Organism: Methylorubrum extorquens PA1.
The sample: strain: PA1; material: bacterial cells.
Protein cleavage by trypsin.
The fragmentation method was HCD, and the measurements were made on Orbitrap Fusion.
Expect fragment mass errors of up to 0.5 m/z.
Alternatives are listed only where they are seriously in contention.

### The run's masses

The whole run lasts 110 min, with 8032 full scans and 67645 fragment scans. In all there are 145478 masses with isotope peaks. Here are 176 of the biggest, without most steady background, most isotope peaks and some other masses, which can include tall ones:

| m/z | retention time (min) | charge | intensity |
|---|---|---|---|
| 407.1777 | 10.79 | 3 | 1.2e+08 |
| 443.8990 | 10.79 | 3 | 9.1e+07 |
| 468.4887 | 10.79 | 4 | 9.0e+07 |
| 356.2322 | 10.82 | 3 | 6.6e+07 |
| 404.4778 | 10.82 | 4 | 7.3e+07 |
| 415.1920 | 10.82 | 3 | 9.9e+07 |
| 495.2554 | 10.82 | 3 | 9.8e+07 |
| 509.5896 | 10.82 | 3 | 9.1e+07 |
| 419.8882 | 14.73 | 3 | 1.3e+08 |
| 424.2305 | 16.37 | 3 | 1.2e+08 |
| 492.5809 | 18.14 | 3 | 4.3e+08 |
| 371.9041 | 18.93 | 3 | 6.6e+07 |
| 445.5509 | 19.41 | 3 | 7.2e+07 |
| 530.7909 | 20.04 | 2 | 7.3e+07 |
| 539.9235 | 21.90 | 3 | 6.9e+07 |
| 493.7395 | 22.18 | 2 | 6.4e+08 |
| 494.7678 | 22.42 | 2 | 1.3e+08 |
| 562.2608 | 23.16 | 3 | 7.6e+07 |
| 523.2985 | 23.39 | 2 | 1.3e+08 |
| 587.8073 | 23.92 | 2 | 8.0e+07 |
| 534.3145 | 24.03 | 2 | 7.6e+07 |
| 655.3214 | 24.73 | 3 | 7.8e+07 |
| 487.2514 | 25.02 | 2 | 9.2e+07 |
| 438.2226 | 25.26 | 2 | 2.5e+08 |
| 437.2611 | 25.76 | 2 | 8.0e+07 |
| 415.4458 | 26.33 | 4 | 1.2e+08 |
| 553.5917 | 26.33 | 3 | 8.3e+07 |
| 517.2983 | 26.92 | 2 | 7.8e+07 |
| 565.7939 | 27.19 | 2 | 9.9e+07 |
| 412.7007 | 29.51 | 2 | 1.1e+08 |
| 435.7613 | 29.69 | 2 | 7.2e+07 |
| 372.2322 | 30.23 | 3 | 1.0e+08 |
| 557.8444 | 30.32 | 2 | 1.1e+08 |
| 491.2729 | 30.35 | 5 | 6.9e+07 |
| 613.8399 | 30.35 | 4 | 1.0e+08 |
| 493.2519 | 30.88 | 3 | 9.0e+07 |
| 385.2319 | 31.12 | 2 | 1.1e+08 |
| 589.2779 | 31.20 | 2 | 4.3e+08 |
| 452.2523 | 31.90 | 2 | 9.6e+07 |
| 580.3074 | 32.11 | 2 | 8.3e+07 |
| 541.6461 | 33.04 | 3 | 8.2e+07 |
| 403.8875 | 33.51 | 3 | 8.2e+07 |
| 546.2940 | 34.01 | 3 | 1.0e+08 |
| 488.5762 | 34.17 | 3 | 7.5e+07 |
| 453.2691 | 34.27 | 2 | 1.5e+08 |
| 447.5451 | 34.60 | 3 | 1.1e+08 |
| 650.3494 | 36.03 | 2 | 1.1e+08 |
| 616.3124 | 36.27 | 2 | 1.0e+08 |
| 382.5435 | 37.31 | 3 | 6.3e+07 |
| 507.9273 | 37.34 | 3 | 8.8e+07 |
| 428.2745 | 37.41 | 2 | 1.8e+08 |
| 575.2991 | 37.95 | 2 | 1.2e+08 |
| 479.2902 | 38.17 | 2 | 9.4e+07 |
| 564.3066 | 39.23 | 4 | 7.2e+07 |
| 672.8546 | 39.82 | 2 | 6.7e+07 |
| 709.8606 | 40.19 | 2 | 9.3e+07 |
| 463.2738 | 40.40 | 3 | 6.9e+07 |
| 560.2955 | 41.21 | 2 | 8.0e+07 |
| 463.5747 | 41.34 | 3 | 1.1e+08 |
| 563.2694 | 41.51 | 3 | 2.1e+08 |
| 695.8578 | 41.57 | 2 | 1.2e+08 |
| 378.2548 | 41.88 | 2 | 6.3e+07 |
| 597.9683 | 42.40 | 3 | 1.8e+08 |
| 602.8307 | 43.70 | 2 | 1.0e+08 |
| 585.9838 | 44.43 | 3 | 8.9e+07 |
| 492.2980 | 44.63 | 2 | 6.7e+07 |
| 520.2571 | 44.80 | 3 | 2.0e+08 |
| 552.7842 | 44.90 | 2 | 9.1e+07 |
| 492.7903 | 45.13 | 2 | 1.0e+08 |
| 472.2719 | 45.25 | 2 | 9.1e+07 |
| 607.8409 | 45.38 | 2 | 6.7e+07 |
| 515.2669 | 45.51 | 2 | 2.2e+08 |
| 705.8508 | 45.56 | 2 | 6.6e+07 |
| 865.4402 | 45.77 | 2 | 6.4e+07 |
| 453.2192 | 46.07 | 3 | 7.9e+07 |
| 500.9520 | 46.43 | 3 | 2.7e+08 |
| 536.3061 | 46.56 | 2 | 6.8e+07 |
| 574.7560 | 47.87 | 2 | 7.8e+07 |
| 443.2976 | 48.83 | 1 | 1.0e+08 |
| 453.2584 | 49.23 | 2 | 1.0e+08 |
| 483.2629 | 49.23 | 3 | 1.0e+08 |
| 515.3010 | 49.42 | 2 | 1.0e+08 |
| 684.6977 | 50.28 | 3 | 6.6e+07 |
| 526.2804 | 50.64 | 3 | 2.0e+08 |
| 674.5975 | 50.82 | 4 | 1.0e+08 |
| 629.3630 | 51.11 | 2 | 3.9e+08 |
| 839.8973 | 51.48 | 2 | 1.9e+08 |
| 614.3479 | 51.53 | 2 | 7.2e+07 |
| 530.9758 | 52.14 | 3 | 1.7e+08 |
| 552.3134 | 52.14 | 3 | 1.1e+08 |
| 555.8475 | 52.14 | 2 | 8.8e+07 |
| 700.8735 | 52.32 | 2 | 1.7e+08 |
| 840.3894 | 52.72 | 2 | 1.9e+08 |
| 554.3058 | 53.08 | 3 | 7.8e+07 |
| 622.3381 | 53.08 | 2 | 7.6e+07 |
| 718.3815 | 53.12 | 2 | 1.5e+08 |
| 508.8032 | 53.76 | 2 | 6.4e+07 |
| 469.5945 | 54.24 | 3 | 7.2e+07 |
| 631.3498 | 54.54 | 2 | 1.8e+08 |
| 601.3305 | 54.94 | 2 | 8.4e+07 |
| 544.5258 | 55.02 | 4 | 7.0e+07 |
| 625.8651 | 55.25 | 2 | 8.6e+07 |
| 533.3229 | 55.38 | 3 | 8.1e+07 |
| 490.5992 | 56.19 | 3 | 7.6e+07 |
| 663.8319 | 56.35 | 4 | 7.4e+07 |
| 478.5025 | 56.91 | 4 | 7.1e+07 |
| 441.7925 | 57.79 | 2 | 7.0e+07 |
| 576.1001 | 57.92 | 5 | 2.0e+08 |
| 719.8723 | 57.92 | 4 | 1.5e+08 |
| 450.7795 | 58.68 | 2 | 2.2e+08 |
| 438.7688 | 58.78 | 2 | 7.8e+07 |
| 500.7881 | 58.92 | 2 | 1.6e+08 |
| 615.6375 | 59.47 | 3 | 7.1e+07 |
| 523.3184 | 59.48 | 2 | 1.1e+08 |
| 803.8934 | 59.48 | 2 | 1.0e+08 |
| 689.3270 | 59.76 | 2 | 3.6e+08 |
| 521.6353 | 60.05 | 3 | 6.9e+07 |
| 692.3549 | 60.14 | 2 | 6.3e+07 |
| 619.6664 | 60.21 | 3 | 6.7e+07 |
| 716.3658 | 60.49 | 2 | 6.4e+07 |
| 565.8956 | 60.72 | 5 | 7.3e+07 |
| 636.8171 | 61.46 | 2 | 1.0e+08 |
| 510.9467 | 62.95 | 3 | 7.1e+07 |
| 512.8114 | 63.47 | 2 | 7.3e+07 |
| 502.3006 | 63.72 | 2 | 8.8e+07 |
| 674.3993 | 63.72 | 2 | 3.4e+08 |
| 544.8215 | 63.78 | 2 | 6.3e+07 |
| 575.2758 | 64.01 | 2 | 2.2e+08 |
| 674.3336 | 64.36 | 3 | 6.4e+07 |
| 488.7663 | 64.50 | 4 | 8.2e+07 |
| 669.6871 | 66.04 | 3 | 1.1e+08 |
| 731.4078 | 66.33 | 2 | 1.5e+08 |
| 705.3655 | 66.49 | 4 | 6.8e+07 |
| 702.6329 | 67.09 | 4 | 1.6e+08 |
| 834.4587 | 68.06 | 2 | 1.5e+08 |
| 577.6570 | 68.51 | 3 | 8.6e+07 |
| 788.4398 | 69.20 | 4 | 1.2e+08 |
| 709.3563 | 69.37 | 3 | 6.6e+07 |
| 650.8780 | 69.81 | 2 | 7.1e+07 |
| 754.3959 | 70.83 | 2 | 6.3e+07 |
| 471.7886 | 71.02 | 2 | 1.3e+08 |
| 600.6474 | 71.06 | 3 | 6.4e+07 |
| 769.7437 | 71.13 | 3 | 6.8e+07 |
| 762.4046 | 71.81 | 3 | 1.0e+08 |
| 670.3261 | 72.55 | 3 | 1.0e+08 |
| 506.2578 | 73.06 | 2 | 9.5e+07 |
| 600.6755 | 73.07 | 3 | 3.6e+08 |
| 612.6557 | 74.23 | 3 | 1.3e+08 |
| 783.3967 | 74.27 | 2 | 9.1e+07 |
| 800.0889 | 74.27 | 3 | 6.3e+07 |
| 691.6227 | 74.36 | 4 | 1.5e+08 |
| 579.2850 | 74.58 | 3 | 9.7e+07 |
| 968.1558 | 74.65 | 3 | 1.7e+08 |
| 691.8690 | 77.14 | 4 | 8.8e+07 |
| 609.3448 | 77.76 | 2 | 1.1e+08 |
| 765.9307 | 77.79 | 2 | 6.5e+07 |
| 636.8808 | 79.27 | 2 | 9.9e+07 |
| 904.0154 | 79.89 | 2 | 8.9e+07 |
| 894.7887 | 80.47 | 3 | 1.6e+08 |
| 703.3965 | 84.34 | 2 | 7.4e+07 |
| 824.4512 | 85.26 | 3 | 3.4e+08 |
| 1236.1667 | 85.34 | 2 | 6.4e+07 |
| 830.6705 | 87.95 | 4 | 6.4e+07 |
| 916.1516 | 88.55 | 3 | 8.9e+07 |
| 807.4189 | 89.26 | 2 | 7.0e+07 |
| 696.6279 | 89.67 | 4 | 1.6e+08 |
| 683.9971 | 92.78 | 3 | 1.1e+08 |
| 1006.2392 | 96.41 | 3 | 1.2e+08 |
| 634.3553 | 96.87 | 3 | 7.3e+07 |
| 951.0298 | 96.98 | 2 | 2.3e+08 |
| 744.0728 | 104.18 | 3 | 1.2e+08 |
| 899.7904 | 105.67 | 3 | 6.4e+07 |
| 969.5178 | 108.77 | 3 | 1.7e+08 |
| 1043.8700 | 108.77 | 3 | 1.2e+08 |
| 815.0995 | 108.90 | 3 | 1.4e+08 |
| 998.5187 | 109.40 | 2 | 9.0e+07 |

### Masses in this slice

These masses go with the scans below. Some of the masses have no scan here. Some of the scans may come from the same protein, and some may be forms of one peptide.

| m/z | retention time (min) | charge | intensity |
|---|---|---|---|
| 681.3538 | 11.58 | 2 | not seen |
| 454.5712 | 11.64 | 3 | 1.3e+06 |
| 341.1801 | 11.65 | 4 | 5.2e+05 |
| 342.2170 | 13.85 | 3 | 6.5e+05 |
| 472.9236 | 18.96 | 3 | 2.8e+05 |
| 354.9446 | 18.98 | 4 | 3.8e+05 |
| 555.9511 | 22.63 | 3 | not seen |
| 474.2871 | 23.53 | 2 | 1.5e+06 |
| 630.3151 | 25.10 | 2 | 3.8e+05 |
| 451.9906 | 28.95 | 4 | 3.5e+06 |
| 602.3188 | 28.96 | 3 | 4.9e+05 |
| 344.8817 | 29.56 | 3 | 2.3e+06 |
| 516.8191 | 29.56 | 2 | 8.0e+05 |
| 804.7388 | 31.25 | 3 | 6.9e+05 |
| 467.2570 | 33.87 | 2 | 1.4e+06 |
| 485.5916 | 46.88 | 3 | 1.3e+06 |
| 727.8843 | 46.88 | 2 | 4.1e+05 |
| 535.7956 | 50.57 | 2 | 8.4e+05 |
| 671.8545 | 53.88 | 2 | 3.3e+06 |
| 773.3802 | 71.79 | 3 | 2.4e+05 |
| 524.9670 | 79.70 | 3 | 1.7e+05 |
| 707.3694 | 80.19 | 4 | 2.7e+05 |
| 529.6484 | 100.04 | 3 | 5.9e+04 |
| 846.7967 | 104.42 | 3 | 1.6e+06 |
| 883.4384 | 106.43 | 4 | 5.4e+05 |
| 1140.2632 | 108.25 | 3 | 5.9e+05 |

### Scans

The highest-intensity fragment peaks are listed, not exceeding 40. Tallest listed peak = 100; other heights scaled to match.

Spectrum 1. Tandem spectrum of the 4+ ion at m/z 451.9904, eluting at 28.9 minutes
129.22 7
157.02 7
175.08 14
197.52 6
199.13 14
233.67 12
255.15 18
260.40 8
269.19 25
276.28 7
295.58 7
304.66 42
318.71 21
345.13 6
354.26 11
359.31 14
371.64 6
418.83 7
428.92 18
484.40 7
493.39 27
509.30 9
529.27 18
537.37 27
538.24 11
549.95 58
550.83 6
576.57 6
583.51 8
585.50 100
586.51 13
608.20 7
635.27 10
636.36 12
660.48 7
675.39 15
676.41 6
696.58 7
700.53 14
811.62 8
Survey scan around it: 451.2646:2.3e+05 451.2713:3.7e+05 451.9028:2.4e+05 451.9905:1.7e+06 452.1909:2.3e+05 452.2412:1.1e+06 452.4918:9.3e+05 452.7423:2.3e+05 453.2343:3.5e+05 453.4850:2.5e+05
Candidates:
- GHRDAVALERPEDLAR, probability 99%
Protein: UDP-N-acetylmuramate--L-alanine ligase (murC, A9VWV4, Methylorubrum extorquens)
Interpreted peaks: [(175.08, "y(1)"), (233.67, "b(4)²⁺"), (269.19, "b(5)²⁺"), (318.71, "b(6)²⁺"), (354.26, "b(7)²⁺"), (359.31, "y(3)"), (428.92, "y(7)²⁺"), (484.40, "y(8)-H2O²⁺"), (493.39, "y(8)²⁺"), (509.30, "a(5)"), (537.37, "b(5)"), (538.24, "b(5)+i"), (549.95, "y(9)²⁺"), (583.51, "y(15)³⁺"), (585.50, "y(10)²⁺"), (635.27, "y(11)²⁺"), (636.36, "b(6)"), (700.53, "y(6)")]

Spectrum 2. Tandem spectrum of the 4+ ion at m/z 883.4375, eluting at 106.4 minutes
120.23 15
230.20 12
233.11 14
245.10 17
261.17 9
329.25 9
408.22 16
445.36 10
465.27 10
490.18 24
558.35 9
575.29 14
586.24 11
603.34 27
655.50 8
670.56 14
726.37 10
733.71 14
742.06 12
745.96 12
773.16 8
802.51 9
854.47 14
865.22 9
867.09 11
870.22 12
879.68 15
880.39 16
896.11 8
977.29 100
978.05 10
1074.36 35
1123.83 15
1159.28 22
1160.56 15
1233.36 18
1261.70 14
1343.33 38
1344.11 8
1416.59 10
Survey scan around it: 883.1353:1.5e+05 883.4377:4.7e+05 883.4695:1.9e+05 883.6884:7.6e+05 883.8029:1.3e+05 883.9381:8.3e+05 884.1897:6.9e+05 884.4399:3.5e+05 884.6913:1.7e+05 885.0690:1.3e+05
Candidates:
- FIDNIPFYGFAVMC[Carbamidomethyl]IDHPIVQDLVGHIEDR, probability 90%
Protein: UDP-N-acetylmuramate--L-alanine ligase (murC, A9VWV4, Methylorubrum extorquens)
Interpreted peaks: [(233.11, "a(2)"), (261.17, "b(2)"), (490.18, "b(4)"), (575.29, "a(5)"), (586.24, "b(5)-NH3"), (603.34, "b(5)"), (726.37, "y(6)"), (745.96, "y(13)²⁺"), (773.16, "y(20)³⁺"), (977.29, "y(25)³⁺"), (1074.36, "y(18)²⁺"), (1123.83, "y(19)²⁺"), (1159.28, "y(20)²⁺"), (1416.59, "y(24)²⁺")]

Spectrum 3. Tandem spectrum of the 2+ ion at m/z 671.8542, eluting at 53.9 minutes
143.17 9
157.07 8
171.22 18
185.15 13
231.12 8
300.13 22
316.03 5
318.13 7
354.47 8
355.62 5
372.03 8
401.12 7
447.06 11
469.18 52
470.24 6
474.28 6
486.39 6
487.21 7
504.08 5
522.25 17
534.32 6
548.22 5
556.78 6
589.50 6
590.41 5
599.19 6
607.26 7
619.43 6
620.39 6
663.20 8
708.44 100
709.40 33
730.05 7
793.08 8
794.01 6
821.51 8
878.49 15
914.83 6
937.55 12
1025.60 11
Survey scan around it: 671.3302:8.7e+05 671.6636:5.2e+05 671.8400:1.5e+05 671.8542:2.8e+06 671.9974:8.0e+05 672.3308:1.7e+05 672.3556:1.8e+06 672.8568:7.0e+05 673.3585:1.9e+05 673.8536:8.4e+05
Candidates:
- STEFGIPAAPGPAK, probability 90%
Protein: Transcription antitermination protein NusB (nusB, A0A1S1P250, Methylorubrum extorquens)
Interpreted peaks: [(171.22, "b(2)-H2O"), (300.13, "b(3)-H2O"), (318.13, "b(3)"), (372.03, "y(4)"), (447.06, "b(4)-H2O"), (469.18, "y(5)"), (470.24, "y(5)+i"), (504.08, "b(5)-H2O"), (522.25, "b(5)"), (607.26, "a(6)"), (619.43, "y(13)-H2O²⁺"), (708.44, "y(8)"), (709.40, "y(8)+i"), (821.51, "y(9)"), (878.49, "y(10)"), (1025.60, "y(11)")]

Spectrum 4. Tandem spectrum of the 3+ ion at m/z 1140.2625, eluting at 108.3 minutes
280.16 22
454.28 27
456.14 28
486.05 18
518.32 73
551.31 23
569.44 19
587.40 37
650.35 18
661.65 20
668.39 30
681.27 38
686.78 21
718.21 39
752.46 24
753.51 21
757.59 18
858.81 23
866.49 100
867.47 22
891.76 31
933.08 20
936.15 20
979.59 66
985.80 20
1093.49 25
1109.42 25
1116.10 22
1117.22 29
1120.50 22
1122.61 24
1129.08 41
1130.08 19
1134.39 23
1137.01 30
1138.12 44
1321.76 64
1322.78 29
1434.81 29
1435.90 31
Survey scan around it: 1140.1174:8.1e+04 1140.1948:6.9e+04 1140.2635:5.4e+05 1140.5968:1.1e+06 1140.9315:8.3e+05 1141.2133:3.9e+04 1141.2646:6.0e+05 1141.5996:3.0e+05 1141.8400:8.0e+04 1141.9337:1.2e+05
Candidates:
- TTTTSLVATLLDAGNLDPTVIN[Deamidated]GGIINAYGTNAR, probability 45%
- TTTTSLVATLLDAGNLDPTVINGGIIN[Deamidated]AYGTNAR, probability 5%
Protein: UDP-N-acetylmuramate--L-alanine ligase (murC, A9VWV4, Methylorubrum extorquens), if the peptide is right
Interpreted peaks (best match): [(518.32, "y(5)"), (587.40, "b(6)-H2O"), (661.65, "y(13)²⁺"), (681.27, "y(6)"), (718.21, "y(14)²⁺"), (752.46, "y(7)"), (866.49, "y(8)"), (867.47, "y(8)+i"), (979.59, "y(9)"), (1134.39, "parent-H2O³⁺"), (1321.76, "y(13)"), (1434.81, "y(14)"), (1435.90, "y(14)+i")]

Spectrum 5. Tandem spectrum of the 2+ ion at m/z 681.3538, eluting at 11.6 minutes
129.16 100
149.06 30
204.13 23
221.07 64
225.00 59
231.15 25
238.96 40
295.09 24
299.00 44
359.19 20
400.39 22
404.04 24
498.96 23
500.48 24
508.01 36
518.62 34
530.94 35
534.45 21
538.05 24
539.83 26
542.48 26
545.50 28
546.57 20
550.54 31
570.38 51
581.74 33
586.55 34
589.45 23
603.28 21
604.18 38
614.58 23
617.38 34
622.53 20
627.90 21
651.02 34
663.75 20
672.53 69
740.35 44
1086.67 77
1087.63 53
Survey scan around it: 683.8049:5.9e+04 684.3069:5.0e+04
Candidates:
- FKSC[Carbamidomethyl]VAVAGTHGK, probability 99%
Protein: UDP-N-acetylmuramate--L-alanine ligase (murC, A9VWV4, Methylorubrum extorquens)
Interpreted peaks: [(129.16, "y(1)-H2O"), (204.13, "y(2)"), (500.48, "y(10)²⁺"), (570.38, "y(6)"), (622.53, "b(5)"), (672.53, "parent-H2O²⁺"), (740.35, "y(8)"), (1086.67, "y(11)"), (1087.63, "y(11)+i")]

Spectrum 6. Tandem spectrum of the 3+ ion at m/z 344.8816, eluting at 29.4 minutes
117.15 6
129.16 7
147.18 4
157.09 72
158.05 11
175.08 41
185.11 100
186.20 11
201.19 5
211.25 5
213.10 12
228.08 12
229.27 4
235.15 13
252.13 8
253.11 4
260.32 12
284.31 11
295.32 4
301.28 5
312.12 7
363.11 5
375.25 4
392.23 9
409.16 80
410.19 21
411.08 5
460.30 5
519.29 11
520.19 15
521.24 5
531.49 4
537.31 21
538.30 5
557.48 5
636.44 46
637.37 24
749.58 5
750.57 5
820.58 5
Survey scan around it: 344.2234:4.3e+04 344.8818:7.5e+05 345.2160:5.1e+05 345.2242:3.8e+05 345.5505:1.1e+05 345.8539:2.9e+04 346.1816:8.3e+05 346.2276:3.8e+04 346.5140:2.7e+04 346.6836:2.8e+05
Candidates:
- VIAIVQPHR, probability 99%
Protein: UDP-N-acetylmuramate--L-alanine ligase (murC, A9VWV4, Methylorubrum extorquens)
Interpreted peaks: [(157.09, "y(1)-H2O"), (175.08, "y(1)"), (185.11, "a(2)"), (213.10, "b(2)"), (284.31, "b(3)"), (312.12, "y(2)"), (375.25, "y(6)²⁺"), (392.23, "y(3)-NH3"), (409.16, "y(3)"), (410.19, "y(3)+i"), (520.19, "y(4)-NH3"), (521.24, "y(4)-NH3+i"), (537.31, "y(4)"), (538.30, "y(4)+i"), (636.44, "y(5)"), (637.37, "y(5)+i"), (820.58, "y(7)")]

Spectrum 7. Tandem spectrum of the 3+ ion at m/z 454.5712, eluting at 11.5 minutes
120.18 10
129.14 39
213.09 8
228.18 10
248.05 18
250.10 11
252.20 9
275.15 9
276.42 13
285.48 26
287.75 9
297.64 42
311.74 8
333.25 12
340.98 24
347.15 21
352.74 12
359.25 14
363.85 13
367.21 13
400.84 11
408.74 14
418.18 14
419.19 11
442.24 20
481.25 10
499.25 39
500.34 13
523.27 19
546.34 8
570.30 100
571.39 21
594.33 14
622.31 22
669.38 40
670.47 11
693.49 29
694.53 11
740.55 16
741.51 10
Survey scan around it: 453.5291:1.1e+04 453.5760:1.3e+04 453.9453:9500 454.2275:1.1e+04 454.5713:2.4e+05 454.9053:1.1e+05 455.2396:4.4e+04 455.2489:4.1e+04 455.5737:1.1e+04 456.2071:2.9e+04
Same neutral mass as scan 5, in a different charge state and at about the same time. The peaks in common include that scan's b(5), y(6) and y(8).
Candidates:
- FKSC[Carbamidomethyl]VAVAGTHGK, probability 99%
Protein: UDP-N-acetylmuramate--L-alanine ligase (murC, A9VWV4, Methylorubrum extorquens)
Interpreted peaks: [(120.18, "imm(F)"), (129.14, "y(1)-H2O"), (250.10, "y(5)²⁺"), (311.74, "b(5)²⁺"), (347.15, "b(6)²⁺"), (442.24, "y(4)"), (481.25, "y(5)-H2O"), (499.25, "y(5)"), (523.27, "b(4)"), (570.30, "y(6)"), (571.39, "y(6)+i"), (594.33, "a(5)"), (622.31, "b(5)"), (669.38, "y(7)"), (670.47, "y(7)+i"), (693.49, "b(6)"), (694.53, "b(6)+i"), (740.55, "y(8)"), (741.51, "y(8)+i")]

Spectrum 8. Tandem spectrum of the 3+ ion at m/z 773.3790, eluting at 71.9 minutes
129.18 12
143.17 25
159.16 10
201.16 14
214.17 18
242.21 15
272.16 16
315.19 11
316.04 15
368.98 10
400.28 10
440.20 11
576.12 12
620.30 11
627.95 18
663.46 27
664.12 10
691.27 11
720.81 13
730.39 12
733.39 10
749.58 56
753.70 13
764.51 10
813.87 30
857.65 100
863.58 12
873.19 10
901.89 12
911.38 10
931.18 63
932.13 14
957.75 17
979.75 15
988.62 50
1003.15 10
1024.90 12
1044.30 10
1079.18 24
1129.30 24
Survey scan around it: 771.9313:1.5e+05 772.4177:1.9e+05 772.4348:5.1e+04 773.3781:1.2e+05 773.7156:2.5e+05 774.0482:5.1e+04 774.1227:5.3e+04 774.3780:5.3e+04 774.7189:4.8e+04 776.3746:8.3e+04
Candidates:
- AAAEDFSEGDALLTAGERIEPR, probability 99%
Protein: Molybdopterin molybdenumtransferase (TK0001_2938, A0A2N9AQW3, Methylorubrum extorquens)
Interpreted peaks: [(143.17, "b(2)"), (201.16, "y(3)²⁺"), (214.17, "b(3)"), (272.16, "y(2)"), (315.19, "a(4)"), (400.28, "y(6)²⁺"), (440.20, "b(5)-H2O"), (627.95, "y(11)²⁺"), (663.46, "y(12)²⁺"), (720.81, "y(13)²⁺"), (749.58, "y(14)²⁺"), (813.87, "y(15)²⁺"), (857.65, "y(16)²⁺"), (931.18, "y(17)²⁺"), (979.75, "y(18)-H2O²⁺"), (988.62, "y(18)²⁺")]

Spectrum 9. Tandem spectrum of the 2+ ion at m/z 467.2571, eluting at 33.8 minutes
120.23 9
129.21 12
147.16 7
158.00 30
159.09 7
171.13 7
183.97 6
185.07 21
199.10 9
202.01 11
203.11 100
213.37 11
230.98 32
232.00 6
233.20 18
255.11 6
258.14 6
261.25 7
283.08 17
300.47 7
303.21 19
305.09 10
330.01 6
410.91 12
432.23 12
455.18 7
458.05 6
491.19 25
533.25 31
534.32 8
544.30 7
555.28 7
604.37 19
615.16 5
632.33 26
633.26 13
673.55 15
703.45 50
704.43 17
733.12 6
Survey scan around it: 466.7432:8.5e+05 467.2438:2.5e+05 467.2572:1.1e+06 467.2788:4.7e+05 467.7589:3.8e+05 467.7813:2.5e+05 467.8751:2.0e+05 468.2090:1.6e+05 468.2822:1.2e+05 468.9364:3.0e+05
Candidates:
- MVVIADASK, probability 99%
Protein: Ribose-5-phosphate isomerase A (rpiA, A9W537, Methylorubrum extorquens)
Interpreted peaks: [(129.21, "y(1)-H2O"), (147.16, "y(1)"), (203.11, "a(2)"), (230.98, "b(2)"), (305.09, "y(3)"), (330.01, "b(3)"), (491.19, "y(5)"), (604.37, "y(6)"), (703.45, "y(7)"), (704.43, "y(7)+i")]

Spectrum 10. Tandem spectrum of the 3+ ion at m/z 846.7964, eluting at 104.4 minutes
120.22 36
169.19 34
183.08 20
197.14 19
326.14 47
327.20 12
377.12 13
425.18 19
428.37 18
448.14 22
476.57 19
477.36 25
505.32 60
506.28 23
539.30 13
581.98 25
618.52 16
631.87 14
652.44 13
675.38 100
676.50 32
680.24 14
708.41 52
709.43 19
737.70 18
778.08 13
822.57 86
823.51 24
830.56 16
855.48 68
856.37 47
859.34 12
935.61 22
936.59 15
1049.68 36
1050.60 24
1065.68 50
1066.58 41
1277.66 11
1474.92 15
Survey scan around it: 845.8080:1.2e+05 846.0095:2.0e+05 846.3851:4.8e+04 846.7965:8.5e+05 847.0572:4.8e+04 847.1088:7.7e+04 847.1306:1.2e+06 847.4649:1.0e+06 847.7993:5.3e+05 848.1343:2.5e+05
Candidates:
- HVETLGAFPLPVEVNLFGIGATTR, probability 99%
Protein: Ribose-5-phosphate isomerase A (rpiA, A9W537, Methylorubrum extorquens)
Interpreted peaks: [(120.22, "imm(F)"), (377.12, "y(3)"), (428.37, "b(8)²⁺"), (505.32, "y(5)"), (506.28, "y(5)+i"), (581.98, "b(11)²⁺"), (618.52, "y(6)"), (675.38, "y(7)"), (676.50, "y(7)+i"), (708.41, "b(7)"), (709.43, "b(7)+i"), (737.70, "y(14)²⁺"), (822.57, "y(8)"), (823.51, "y(8)+i"), (855.48, "b(8)"), (856.37, "b(8)+i"), (859.34, "b(16)²⁺"), (935.61, "y(9)"), (936.59, "y(9)+i"), (1049.68, "y(10)"), (1050.60, "y(10)+i"), (1065.68, "b(10)"), (1066.58, "b(10)+i"), (1277.66, "y(12)")]

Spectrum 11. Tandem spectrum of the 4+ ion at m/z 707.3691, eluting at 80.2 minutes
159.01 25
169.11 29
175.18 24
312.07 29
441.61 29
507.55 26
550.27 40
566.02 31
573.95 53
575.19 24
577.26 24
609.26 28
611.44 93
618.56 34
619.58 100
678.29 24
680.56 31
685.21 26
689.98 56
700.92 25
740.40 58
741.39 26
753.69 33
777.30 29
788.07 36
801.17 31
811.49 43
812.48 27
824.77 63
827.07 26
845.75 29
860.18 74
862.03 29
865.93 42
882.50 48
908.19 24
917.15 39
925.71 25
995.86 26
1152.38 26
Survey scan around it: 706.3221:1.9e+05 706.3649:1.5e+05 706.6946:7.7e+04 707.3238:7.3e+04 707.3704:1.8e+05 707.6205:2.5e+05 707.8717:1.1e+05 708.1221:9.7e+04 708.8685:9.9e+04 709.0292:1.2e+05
Candidates:
- APAWVEAGERLPPGTDAILAAEGLEHR, probability 99%
Protein: Molybdopterin molybdenumtransferase (TK0001_2938, A0A2N9AQW3, Methylorubrum extorquens)
Interpreted peaks: [(159.01, "imm(W)"), (169.11, "b(2)"), (175.18, "y(1)"), (611.44, "y(5)"), (740.40, "y(6)"), (741.39, "y(6)+i"), (801.17, "y(23)³⁺"), (811.49, "y(7)"), (812.48, "y(7)+i"), (824.77, "b(16)²⁺"), (860.18, "b(17)²⁺"), (882.50, "y(8)")]

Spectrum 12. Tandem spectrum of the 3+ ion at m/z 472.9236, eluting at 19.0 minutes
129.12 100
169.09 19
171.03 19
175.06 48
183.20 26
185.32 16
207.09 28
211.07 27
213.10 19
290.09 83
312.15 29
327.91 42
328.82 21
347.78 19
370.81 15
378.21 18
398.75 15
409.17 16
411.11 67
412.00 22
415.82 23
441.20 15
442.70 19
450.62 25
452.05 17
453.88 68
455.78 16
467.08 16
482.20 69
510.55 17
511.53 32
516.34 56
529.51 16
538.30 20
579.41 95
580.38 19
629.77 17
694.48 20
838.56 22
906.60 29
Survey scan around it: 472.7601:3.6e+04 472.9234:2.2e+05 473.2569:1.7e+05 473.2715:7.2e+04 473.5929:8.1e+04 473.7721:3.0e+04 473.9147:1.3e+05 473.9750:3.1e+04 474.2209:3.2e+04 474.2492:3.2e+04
Candidates:
- ATKPLPDDPAVHR, probability 99%
Protein: Acyl-CoA thioesterase 2 (KEC54_11950, A0AAX3WNC6, Methylorubrum extorquens)
Interpreted peaks: [(175.06, "y(1)"), (290.09, "y(5)²⁺"), (312.15, "y(2)"), (347.78, "y(6)²⁺"), (411.11, "y(3)"), (412.00, "y(3)+i"), (415.82, "y(11)³⁺"), (453.88, "y(8)²⁺"), (467.08, "parent-H2O³⁺"), (482.20, "y(4)"), (510.55, "y(9)²⁺"), (511.53, "b(5)"), (579.41, "y(5)"), (580.38, "y(5)+i"), (694.48, "y(6)"), (838.56, "b(8)"), (906.60, "y(8)")]

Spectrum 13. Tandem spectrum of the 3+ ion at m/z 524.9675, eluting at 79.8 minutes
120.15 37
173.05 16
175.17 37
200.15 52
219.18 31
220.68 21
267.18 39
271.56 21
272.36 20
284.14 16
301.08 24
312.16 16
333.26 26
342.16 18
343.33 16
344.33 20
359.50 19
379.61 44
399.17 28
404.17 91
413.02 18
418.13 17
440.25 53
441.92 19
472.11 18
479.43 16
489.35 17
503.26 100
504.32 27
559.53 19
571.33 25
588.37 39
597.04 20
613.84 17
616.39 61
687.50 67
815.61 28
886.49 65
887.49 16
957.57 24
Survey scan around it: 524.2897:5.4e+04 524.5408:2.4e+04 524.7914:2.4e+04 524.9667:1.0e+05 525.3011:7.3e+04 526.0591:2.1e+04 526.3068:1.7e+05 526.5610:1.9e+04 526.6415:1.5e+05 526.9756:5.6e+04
Candidates:
- VFGGQVVAQALVAASR, probability 99%
Protein: Acyl-CoA thioesterase 2 (KEC54_11950, A0AAX3WNC6, Methylorubrum extorquens)
Interpreted peaks: [(120.15, "imm(F)"), (175.17, "y(1)"), (219.18, "a(2)"), (333.26, "y(3)"), (344.33, "y(7)²⁺ or b(7)²⁺"), (379.61, "b(8)²⁺"), (404.17, "y(4)"), (479.43, "b(10)²⁺"), (489.35, "b(5)"), (503.26, "y(5)"), (504.32, "y(5)+i"), (571.33, "b(6)-NH3"), (588.37, "b(6)"), (616.39, "y(6)"), (687.50, "y(7)"), (815.61, "y(8)"), (886.49, "b(9) or y(9)"), (957.57, "b(10)")]

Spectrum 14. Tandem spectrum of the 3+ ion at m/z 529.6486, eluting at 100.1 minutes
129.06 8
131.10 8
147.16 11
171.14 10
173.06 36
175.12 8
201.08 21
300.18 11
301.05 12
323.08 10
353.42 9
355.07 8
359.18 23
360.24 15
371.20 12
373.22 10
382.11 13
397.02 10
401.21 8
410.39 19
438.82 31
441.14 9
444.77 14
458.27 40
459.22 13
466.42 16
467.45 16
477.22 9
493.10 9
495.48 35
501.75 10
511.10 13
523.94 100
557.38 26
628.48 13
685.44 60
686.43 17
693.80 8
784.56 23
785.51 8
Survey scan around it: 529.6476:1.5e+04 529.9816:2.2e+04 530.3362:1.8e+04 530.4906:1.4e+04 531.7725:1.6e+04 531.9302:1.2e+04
Candidates:
- SLVALSTMVGAVVLAR, probability 99%
Protein: TetR family transcriptional regulator (KEC54_21455, A0AAX3WBM5, Methylorubrum extorquens)
Interpreted peaks: [(173.06, "a(2)"), (175.12, "y(1)"), (201.08, "b(2)"), (300.18, "b(3)"), (359.18, "y(3)"), (371.20, "b(4)"), (458.27, "y(4)"), (459.22, "y(4)+i"), (523.94, "parent-H2O³⁺"), (557.38, "y(5)"), (628.48, "y(6)"), (685.44, "y(7)"), (686.43, "y(7)+i"), (693.80, "y(14)²⁺"), (784.56, "y(8)"), (785.51, "y(8)+i")]

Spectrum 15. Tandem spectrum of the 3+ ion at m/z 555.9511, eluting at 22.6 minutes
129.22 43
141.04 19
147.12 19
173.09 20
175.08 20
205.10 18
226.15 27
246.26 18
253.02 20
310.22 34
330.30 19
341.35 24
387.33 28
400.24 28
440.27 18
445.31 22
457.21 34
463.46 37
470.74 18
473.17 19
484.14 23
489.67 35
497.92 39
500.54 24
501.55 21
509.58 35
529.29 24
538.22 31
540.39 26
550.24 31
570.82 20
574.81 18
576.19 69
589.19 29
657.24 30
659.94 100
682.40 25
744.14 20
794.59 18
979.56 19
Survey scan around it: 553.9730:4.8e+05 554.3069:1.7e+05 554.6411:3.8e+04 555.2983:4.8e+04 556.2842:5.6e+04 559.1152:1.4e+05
Candidates:
- MTDPAATPAQPKPNAR, probability 99%
Protein: Transcription antitermination protein NusB (nusB, A0A1S1P250, Methylorubrum extorquens)
Interpreted peaks: [(175.08, "y(1)"), (205.10, "a(2)"), (246.26, "y(2)"), (440.27, "y(4)-NH3 or y(13)³⁺"), (445.31, "b(4)"), (457.21, "y(4)"), (489.67, "y(9)²⁺"), (540.39, "y(10)²⁺"), (550.24, "parent-H2O³⁺"), (576.19, "y(11)²⁺"), (659.94, "y(13)²⁺"), (682.40, "y(6)")]

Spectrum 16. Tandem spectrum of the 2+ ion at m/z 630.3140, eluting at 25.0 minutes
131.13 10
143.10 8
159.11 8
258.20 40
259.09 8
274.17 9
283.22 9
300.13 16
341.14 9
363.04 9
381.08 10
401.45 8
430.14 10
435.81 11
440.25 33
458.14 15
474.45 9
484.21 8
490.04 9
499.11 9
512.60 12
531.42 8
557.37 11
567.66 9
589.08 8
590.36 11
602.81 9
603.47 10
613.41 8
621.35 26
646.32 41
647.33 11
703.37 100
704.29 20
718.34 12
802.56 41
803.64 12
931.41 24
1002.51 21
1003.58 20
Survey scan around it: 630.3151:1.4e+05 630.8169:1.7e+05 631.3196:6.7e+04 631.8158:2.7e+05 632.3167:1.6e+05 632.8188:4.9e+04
Candidates:
- SAVAEVGPGESTR, probability 99%
Protein: Molybdopterin molybdenumtransferase (TK0001_2938, A0A2N9AQW3, Methylorubrum extorquens)
Interpreted peaks: [(131.13, "a(2)"), (159.11, "b(2)"), (258.20, "b(3)"), (440.25, "b(5)-H2O"), (458.14, "b(5)"), (557.37, "b(6)"), (621.35, "parent-H2O²⁺"), (646.32, "y(6)"), (647.33, "y(6)+i"), (703.37, "y(7)"), (704.29, "y(7)+i"), (802.56, "y(8)"), (803.64, "y(8)+i"), (931.41, "y(9)"), (1002.51, "y(10)")]

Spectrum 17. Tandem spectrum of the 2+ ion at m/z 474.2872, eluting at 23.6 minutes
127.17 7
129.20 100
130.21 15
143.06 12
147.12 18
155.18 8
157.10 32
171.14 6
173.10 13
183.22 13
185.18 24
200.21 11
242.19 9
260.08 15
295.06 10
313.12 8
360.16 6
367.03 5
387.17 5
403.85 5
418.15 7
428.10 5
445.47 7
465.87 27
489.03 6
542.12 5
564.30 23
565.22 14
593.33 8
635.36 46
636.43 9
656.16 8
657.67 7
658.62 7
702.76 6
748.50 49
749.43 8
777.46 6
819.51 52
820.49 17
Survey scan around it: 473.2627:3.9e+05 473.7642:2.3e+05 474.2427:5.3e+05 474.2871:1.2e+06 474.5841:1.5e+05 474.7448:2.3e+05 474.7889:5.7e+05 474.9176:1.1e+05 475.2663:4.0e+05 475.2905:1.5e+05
Candidates:
- KALAGFGGVK, probability 99%
Protein: UDP-N-acetylmuramate--L-alanine ligase (murC, A9VWV4, Methylorubrum extorquens)
Interpreted peaks: [(129.20, "y(1)-H2O"), (147.12, "y(1)"), (183.22, "b(2)-NH3"), (200.21, "b(2)"), (313.12, "b(3)"), (360.16, "y(4)"), (564.30, "y(6)"), (635.36, "y(7)"), (636.43, "y(7)+i"), (748.50, "y(8)"), (749.43, "y(8)+i"), (819.51, "y(9)"), (820.49, "y(9)+i")]

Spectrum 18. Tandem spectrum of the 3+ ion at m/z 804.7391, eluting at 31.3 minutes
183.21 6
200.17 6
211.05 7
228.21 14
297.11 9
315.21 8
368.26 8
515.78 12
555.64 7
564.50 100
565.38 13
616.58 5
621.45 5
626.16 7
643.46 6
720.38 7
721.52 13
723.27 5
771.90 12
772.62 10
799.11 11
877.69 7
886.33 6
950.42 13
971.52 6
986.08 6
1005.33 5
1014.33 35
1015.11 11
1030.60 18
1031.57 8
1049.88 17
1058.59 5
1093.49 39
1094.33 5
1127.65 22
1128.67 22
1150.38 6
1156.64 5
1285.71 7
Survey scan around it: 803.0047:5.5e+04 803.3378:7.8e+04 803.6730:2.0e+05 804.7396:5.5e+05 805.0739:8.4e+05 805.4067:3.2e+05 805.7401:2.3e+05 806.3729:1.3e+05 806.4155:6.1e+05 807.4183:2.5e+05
Candidates:
- LNSAGAEQVTGKEPPGGVTSSNSPK, probability 99%
Protein: Uncharacterized protein (BK022_10110, A0A1S1P6R5, Methylorubrum extorquens)
Interpreted peaks: [(200.17, "a(2)"), (228.21, "b(2)"), (315.21, "b(3)"), (368.26, "b(4)-H2O"), (515.78, "y(11)²⁺"), (564.50, "y(12)²⁺"), (720.38, "y(7)"), (721.52, "y(15)²⁺"), (771.90, "y(16)²⁺"), (799.11, "parent-H2O³⁺"), (950.42, "y(19)²⁺"), (971.52, "b(10)"), (1014.33, "y(21)²⁺"), (1030.60, "y(11)"), (1031.57, "y(11)+i"), (1049.88, "y(22)²⁺"), (1093.49, "y(23)²⁺"), (1127.65, "y(12)"), (1128.67, "a(12)"), (1150.38, "y(24)²⁺"), (1156.64, "b(12)"), (1285.71, "b(13)")]

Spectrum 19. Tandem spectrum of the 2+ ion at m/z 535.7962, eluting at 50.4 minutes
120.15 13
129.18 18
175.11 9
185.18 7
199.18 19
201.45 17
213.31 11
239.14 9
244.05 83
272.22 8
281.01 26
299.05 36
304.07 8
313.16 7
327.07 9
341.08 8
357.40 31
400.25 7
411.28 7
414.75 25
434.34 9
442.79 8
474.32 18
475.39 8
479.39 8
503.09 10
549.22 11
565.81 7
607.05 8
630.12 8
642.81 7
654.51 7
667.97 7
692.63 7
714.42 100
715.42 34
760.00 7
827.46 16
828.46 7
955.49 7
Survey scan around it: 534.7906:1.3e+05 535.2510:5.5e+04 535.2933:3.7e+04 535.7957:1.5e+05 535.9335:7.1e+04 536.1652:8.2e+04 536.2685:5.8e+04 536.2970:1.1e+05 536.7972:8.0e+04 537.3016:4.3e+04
Candidates:
- SGVLPALEER, probability 90%
Protein: Halobacterial output domain-containing protein (BK022_16455, A0A1S1P427, Methylorubrum extorquens)
Interpreted peaks: [(175.11, "y(1)"), (244.05, "b(3)"), (304.07, "y(2)"), (357.40, "b(4) or y(6)²⁺"), (714.42, "y(6)"), (715.42, "y(6)+i"), (827.46, "y(7)"), (828.46, "y(7)+i")]

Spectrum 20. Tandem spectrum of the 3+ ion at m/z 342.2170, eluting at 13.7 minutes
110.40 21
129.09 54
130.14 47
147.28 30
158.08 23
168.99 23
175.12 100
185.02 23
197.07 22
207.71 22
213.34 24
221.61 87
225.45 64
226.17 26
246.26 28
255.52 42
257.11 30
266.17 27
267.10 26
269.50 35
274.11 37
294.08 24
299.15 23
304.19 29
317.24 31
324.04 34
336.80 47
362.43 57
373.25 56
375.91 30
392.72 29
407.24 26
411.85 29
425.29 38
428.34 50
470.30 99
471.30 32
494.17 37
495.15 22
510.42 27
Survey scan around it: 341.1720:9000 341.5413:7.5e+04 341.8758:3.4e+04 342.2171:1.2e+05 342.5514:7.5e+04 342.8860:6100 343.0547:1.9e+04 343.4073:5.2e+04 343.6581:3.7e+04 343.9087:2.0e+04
Candidates:
- ERRLPVVR, probability 99%
Protein: UDP-N-acetylmuramate--L-alanine ligase (murC, A9VWV4, Methylorubrum extorquens)
Interpreted peaks: [(158.08, "y(1)-NH3"), (175.12, "y(1)"), (221.61, "b(3)²⁺"), (257.11, "y(2)-NH3"), (274.11, "y(2)"), (373.25, "y(3)"), (470.30, "y(4)"), (471.30, "y(4)+i")]

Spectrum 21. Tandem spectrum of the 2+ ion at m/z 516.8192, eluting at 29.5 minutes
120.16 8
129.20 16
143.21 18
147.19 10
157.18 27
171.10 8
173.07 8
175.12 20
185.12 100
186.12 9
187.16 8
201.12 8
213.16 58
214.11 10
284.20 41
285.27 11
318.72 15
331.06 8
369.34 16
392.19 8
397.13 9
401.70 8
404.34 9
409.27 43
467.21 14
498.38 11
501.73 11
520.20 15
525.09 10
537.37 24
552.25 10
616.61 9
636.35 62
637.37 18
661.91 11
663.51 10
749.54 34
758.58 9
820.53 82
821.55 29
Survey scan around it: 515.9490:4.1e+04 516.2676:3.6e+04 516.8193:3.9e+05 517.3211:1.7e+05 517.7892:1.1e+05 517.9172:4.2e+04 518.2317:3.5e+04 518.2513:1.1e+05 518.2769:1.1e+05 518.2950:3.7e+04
The same neutral mass as scan 6, in a different charge state and at about the same time. The peaks in common include scan 6's b(2), b(3), y(1), y(3), y(4), y(5) and y(7).
Candidates:
- VIAIVQPHR, probability 99%
Protein: UDP-N-acetylmuramate--L-alanine ligase (murC, A9VWV4, Methylorubrum extorquens)
Interpreted peaks: [(157.18, "y(1)-H2O"), (175.12, "y(1)"), (185.12, "a(2)"), (213.16, "b(2)"), (284.20, "b(3)"), (318.72, "y(5)²⁺"), (369.34, "a(4)"), (392.19, "y(3)-NH3"), (409.27, "y(3)"), (467.21, "y(8)²⁺"), (537.37, "y(4)"), (636.35, "y(5)"), (637.37, "y(5)+i"), (749.54, "y(6)"), (820.53, "y(7)"), (821.55, "y(7)+i")]

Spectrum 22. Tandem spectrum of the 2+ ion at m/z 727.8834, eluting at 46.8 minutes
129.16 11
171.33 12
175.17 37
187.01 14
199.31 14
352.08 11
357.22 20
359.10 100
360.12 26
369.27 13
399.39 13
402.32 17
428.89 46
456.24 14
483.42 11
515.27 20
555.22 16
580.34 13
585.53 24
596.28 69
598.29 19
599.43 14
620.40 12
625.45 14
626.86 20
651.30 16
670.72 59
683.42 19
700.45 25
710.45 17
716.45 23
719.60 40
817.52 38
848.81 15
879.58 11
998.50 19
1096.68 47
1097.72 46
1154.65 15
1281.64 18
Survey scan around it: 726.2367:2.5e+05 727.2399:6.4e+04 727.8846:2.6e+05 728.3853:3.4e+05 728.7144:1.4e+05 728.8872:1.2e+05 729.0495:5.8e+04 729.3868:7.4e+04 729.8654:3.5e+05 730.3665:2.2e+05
Against scan 1, the neutral mass is about 350.18 Da lighter. Shared peaks include that scan's y(1), y(3), y(6), y(7)²⁺ and y(10)²⁺. Moved by the same mass: that scan's b(5) to 187.01 (b(2) here).
Candidates:
- DAVALERPEDLAR, probability 99%
Protein: UDP-N-acetylmuramate--L-alanine ligase (murC, A9VWV4, Methylorubrum extorquens)
Interpreted peaks: [(175.17, "y(1)"), (187.01, "b(2)"), (357.22, "b(4)"), (359.10, "y(3)"), (360.12, "y(3)+i"), (428.89, "y(7)²⁺"), (456.24, "y(4)-H2O"), (585.53, "y(10)²⁺"), (670.72, "y(12)²⁺"), (683.42, "y(6)-NH3"), (700.45, "y(6)"), (1096.68, "b(10)")]

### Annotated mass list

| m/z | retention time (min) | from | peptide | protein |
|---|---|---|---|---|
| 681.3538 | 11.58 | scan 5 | FKSC[Carbamidomethyl]VAVAGTHGK | murC |
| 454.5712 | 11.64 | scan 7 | FKSC[Carbamidomethyl]VAVAGTHGK | murC |
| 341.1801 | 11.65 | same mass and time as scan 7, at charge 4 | FKSC[Carbamidomethyl]VAVAGTHGK | murC |
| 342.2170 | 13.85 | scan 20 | ERRLPVVR | murC |
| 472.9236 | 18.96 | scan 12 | ATKPLPDDPAVHR | Acyl-CoA thioesterase 2 (A0AAX3WNC6) |
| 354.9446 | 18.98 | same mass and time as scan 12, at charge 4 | ATKPLPDDPAVHR | Acyl-CoA thioesterase 2 (A0AAX3WNC6) |
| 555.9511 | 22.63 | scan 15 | MTDPAATPAQPKPNAR | nusB |
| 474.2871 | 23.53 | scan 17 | KALAGFGGVK | murC |
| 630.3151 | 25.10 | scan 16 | SAVAEVGPGESTR | Molybdopterin molybdenumtransferase (A0A2N9AQW3) |
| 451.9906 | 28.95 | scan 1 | GHRDAVALERPEDLAR | murC |
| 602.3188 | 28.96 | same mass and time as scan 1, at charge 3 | GHRDAVALERPEDLAR | murC |
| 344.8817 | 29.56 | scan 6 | VIAIVQPHR | murC |
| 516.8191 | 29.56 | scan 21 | VIAIVQPHR | murC |
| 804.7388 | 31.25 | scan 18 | LNSAGAEQVTGKEPPGGVTSSNSPK | Uncharacterized protein (A0A1S1P6R5) |
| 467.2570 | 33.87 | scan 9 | MVVIADASK | rpiA |
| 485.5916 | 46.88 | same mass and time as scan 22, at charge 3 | DAVALERPEDLAR | murC |
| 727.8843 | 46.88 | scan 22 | DAVALERPEDLAR | murC |
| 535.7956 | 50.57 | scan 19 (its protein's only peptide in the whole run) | SGVLPALEER | Halobacterial output domain-containing protein (A0A1S1P427) (rests on one peptide) |
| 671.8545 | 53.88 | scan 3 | STEFGIPAAPGPAK | nusB |
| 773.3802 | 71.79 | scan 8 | AAAEDFSEGDALLTAGERIEPR | Molybdopterin molybdenumtransferase (A0A2N9AQW3) |
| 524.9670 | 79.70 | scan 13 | VFGGQVVAQALVAASR | Acyl-CoA thioesterase 2 (A0AAX3WNC6) |
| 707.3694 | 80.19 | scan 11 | APAWVEAGERLPPGTDAILAAEGLEHR | Molybdopterin molybdenumtransferase (A0A2N9AQW3) |
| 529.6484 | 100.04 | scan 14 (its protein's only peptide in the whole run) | SLVALSTMVGAVVLAR | TetR family transcriptional regulator (A0AAX3WBM5) (rests on one peptide) |
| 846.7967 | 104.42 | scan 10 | HVETLGAFPLPVEVNLFGIGATTR | rpiA |
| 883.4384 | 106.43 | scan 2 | FIDNIPFYGFAVMC[Carbamidomethyl]IDHPIVQDLVGHIEDR | murC |
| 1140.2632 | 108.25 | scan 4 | TTTTSLVATLLDAGNLDPTVIN[Deamidated]GGIINAYGTNAR (only a guess) | murC, if the peptide is right |

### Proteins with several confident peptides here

- Scans 1, 2, 5, 6, 7, 17, 20, 21 and 22: 7 peptides of UDP-N-acetylmuramate--L-alanine ligase (murC, A9VWV4, Methylorubrum extorquens). These scans cover residues 88-95, 106-118, 204-233, 310-319, 359-367 and 417-432 of its 468 residues. Scan 4 may belong here too.
- Scans 3 and 15: 2 peptides of Transcription antitermination protein NusB (nusB, A0A1S1P250, Methylorubrum extorquens). These scans cover residues 1-16 and 156-169 of its 171 residues.
- Scans 8, 11 and 16: 3 peptides of Molybdopterin molybdenumtransferase (TK0001_2938, A0A2N9AQW3, Methylorubrum extorquens). These scans cover residues 82-143 of its 361 residues.
- Scans 9 and 10: 2 peptides of Ribose-5-phosphate isomerase A (rpiA, A9W537, Methylorubrum extorquens). These scans cover residues 115-147 of its 236 residues.
- Scans 12 and 13: 2 peptides of Acyl-CoA thioesterase 2 (KEC54_11950, A0AAX3WNC6, Methylorubrum extorquens). These scans cover residues 34-49 and 184-196 of its 287 residues.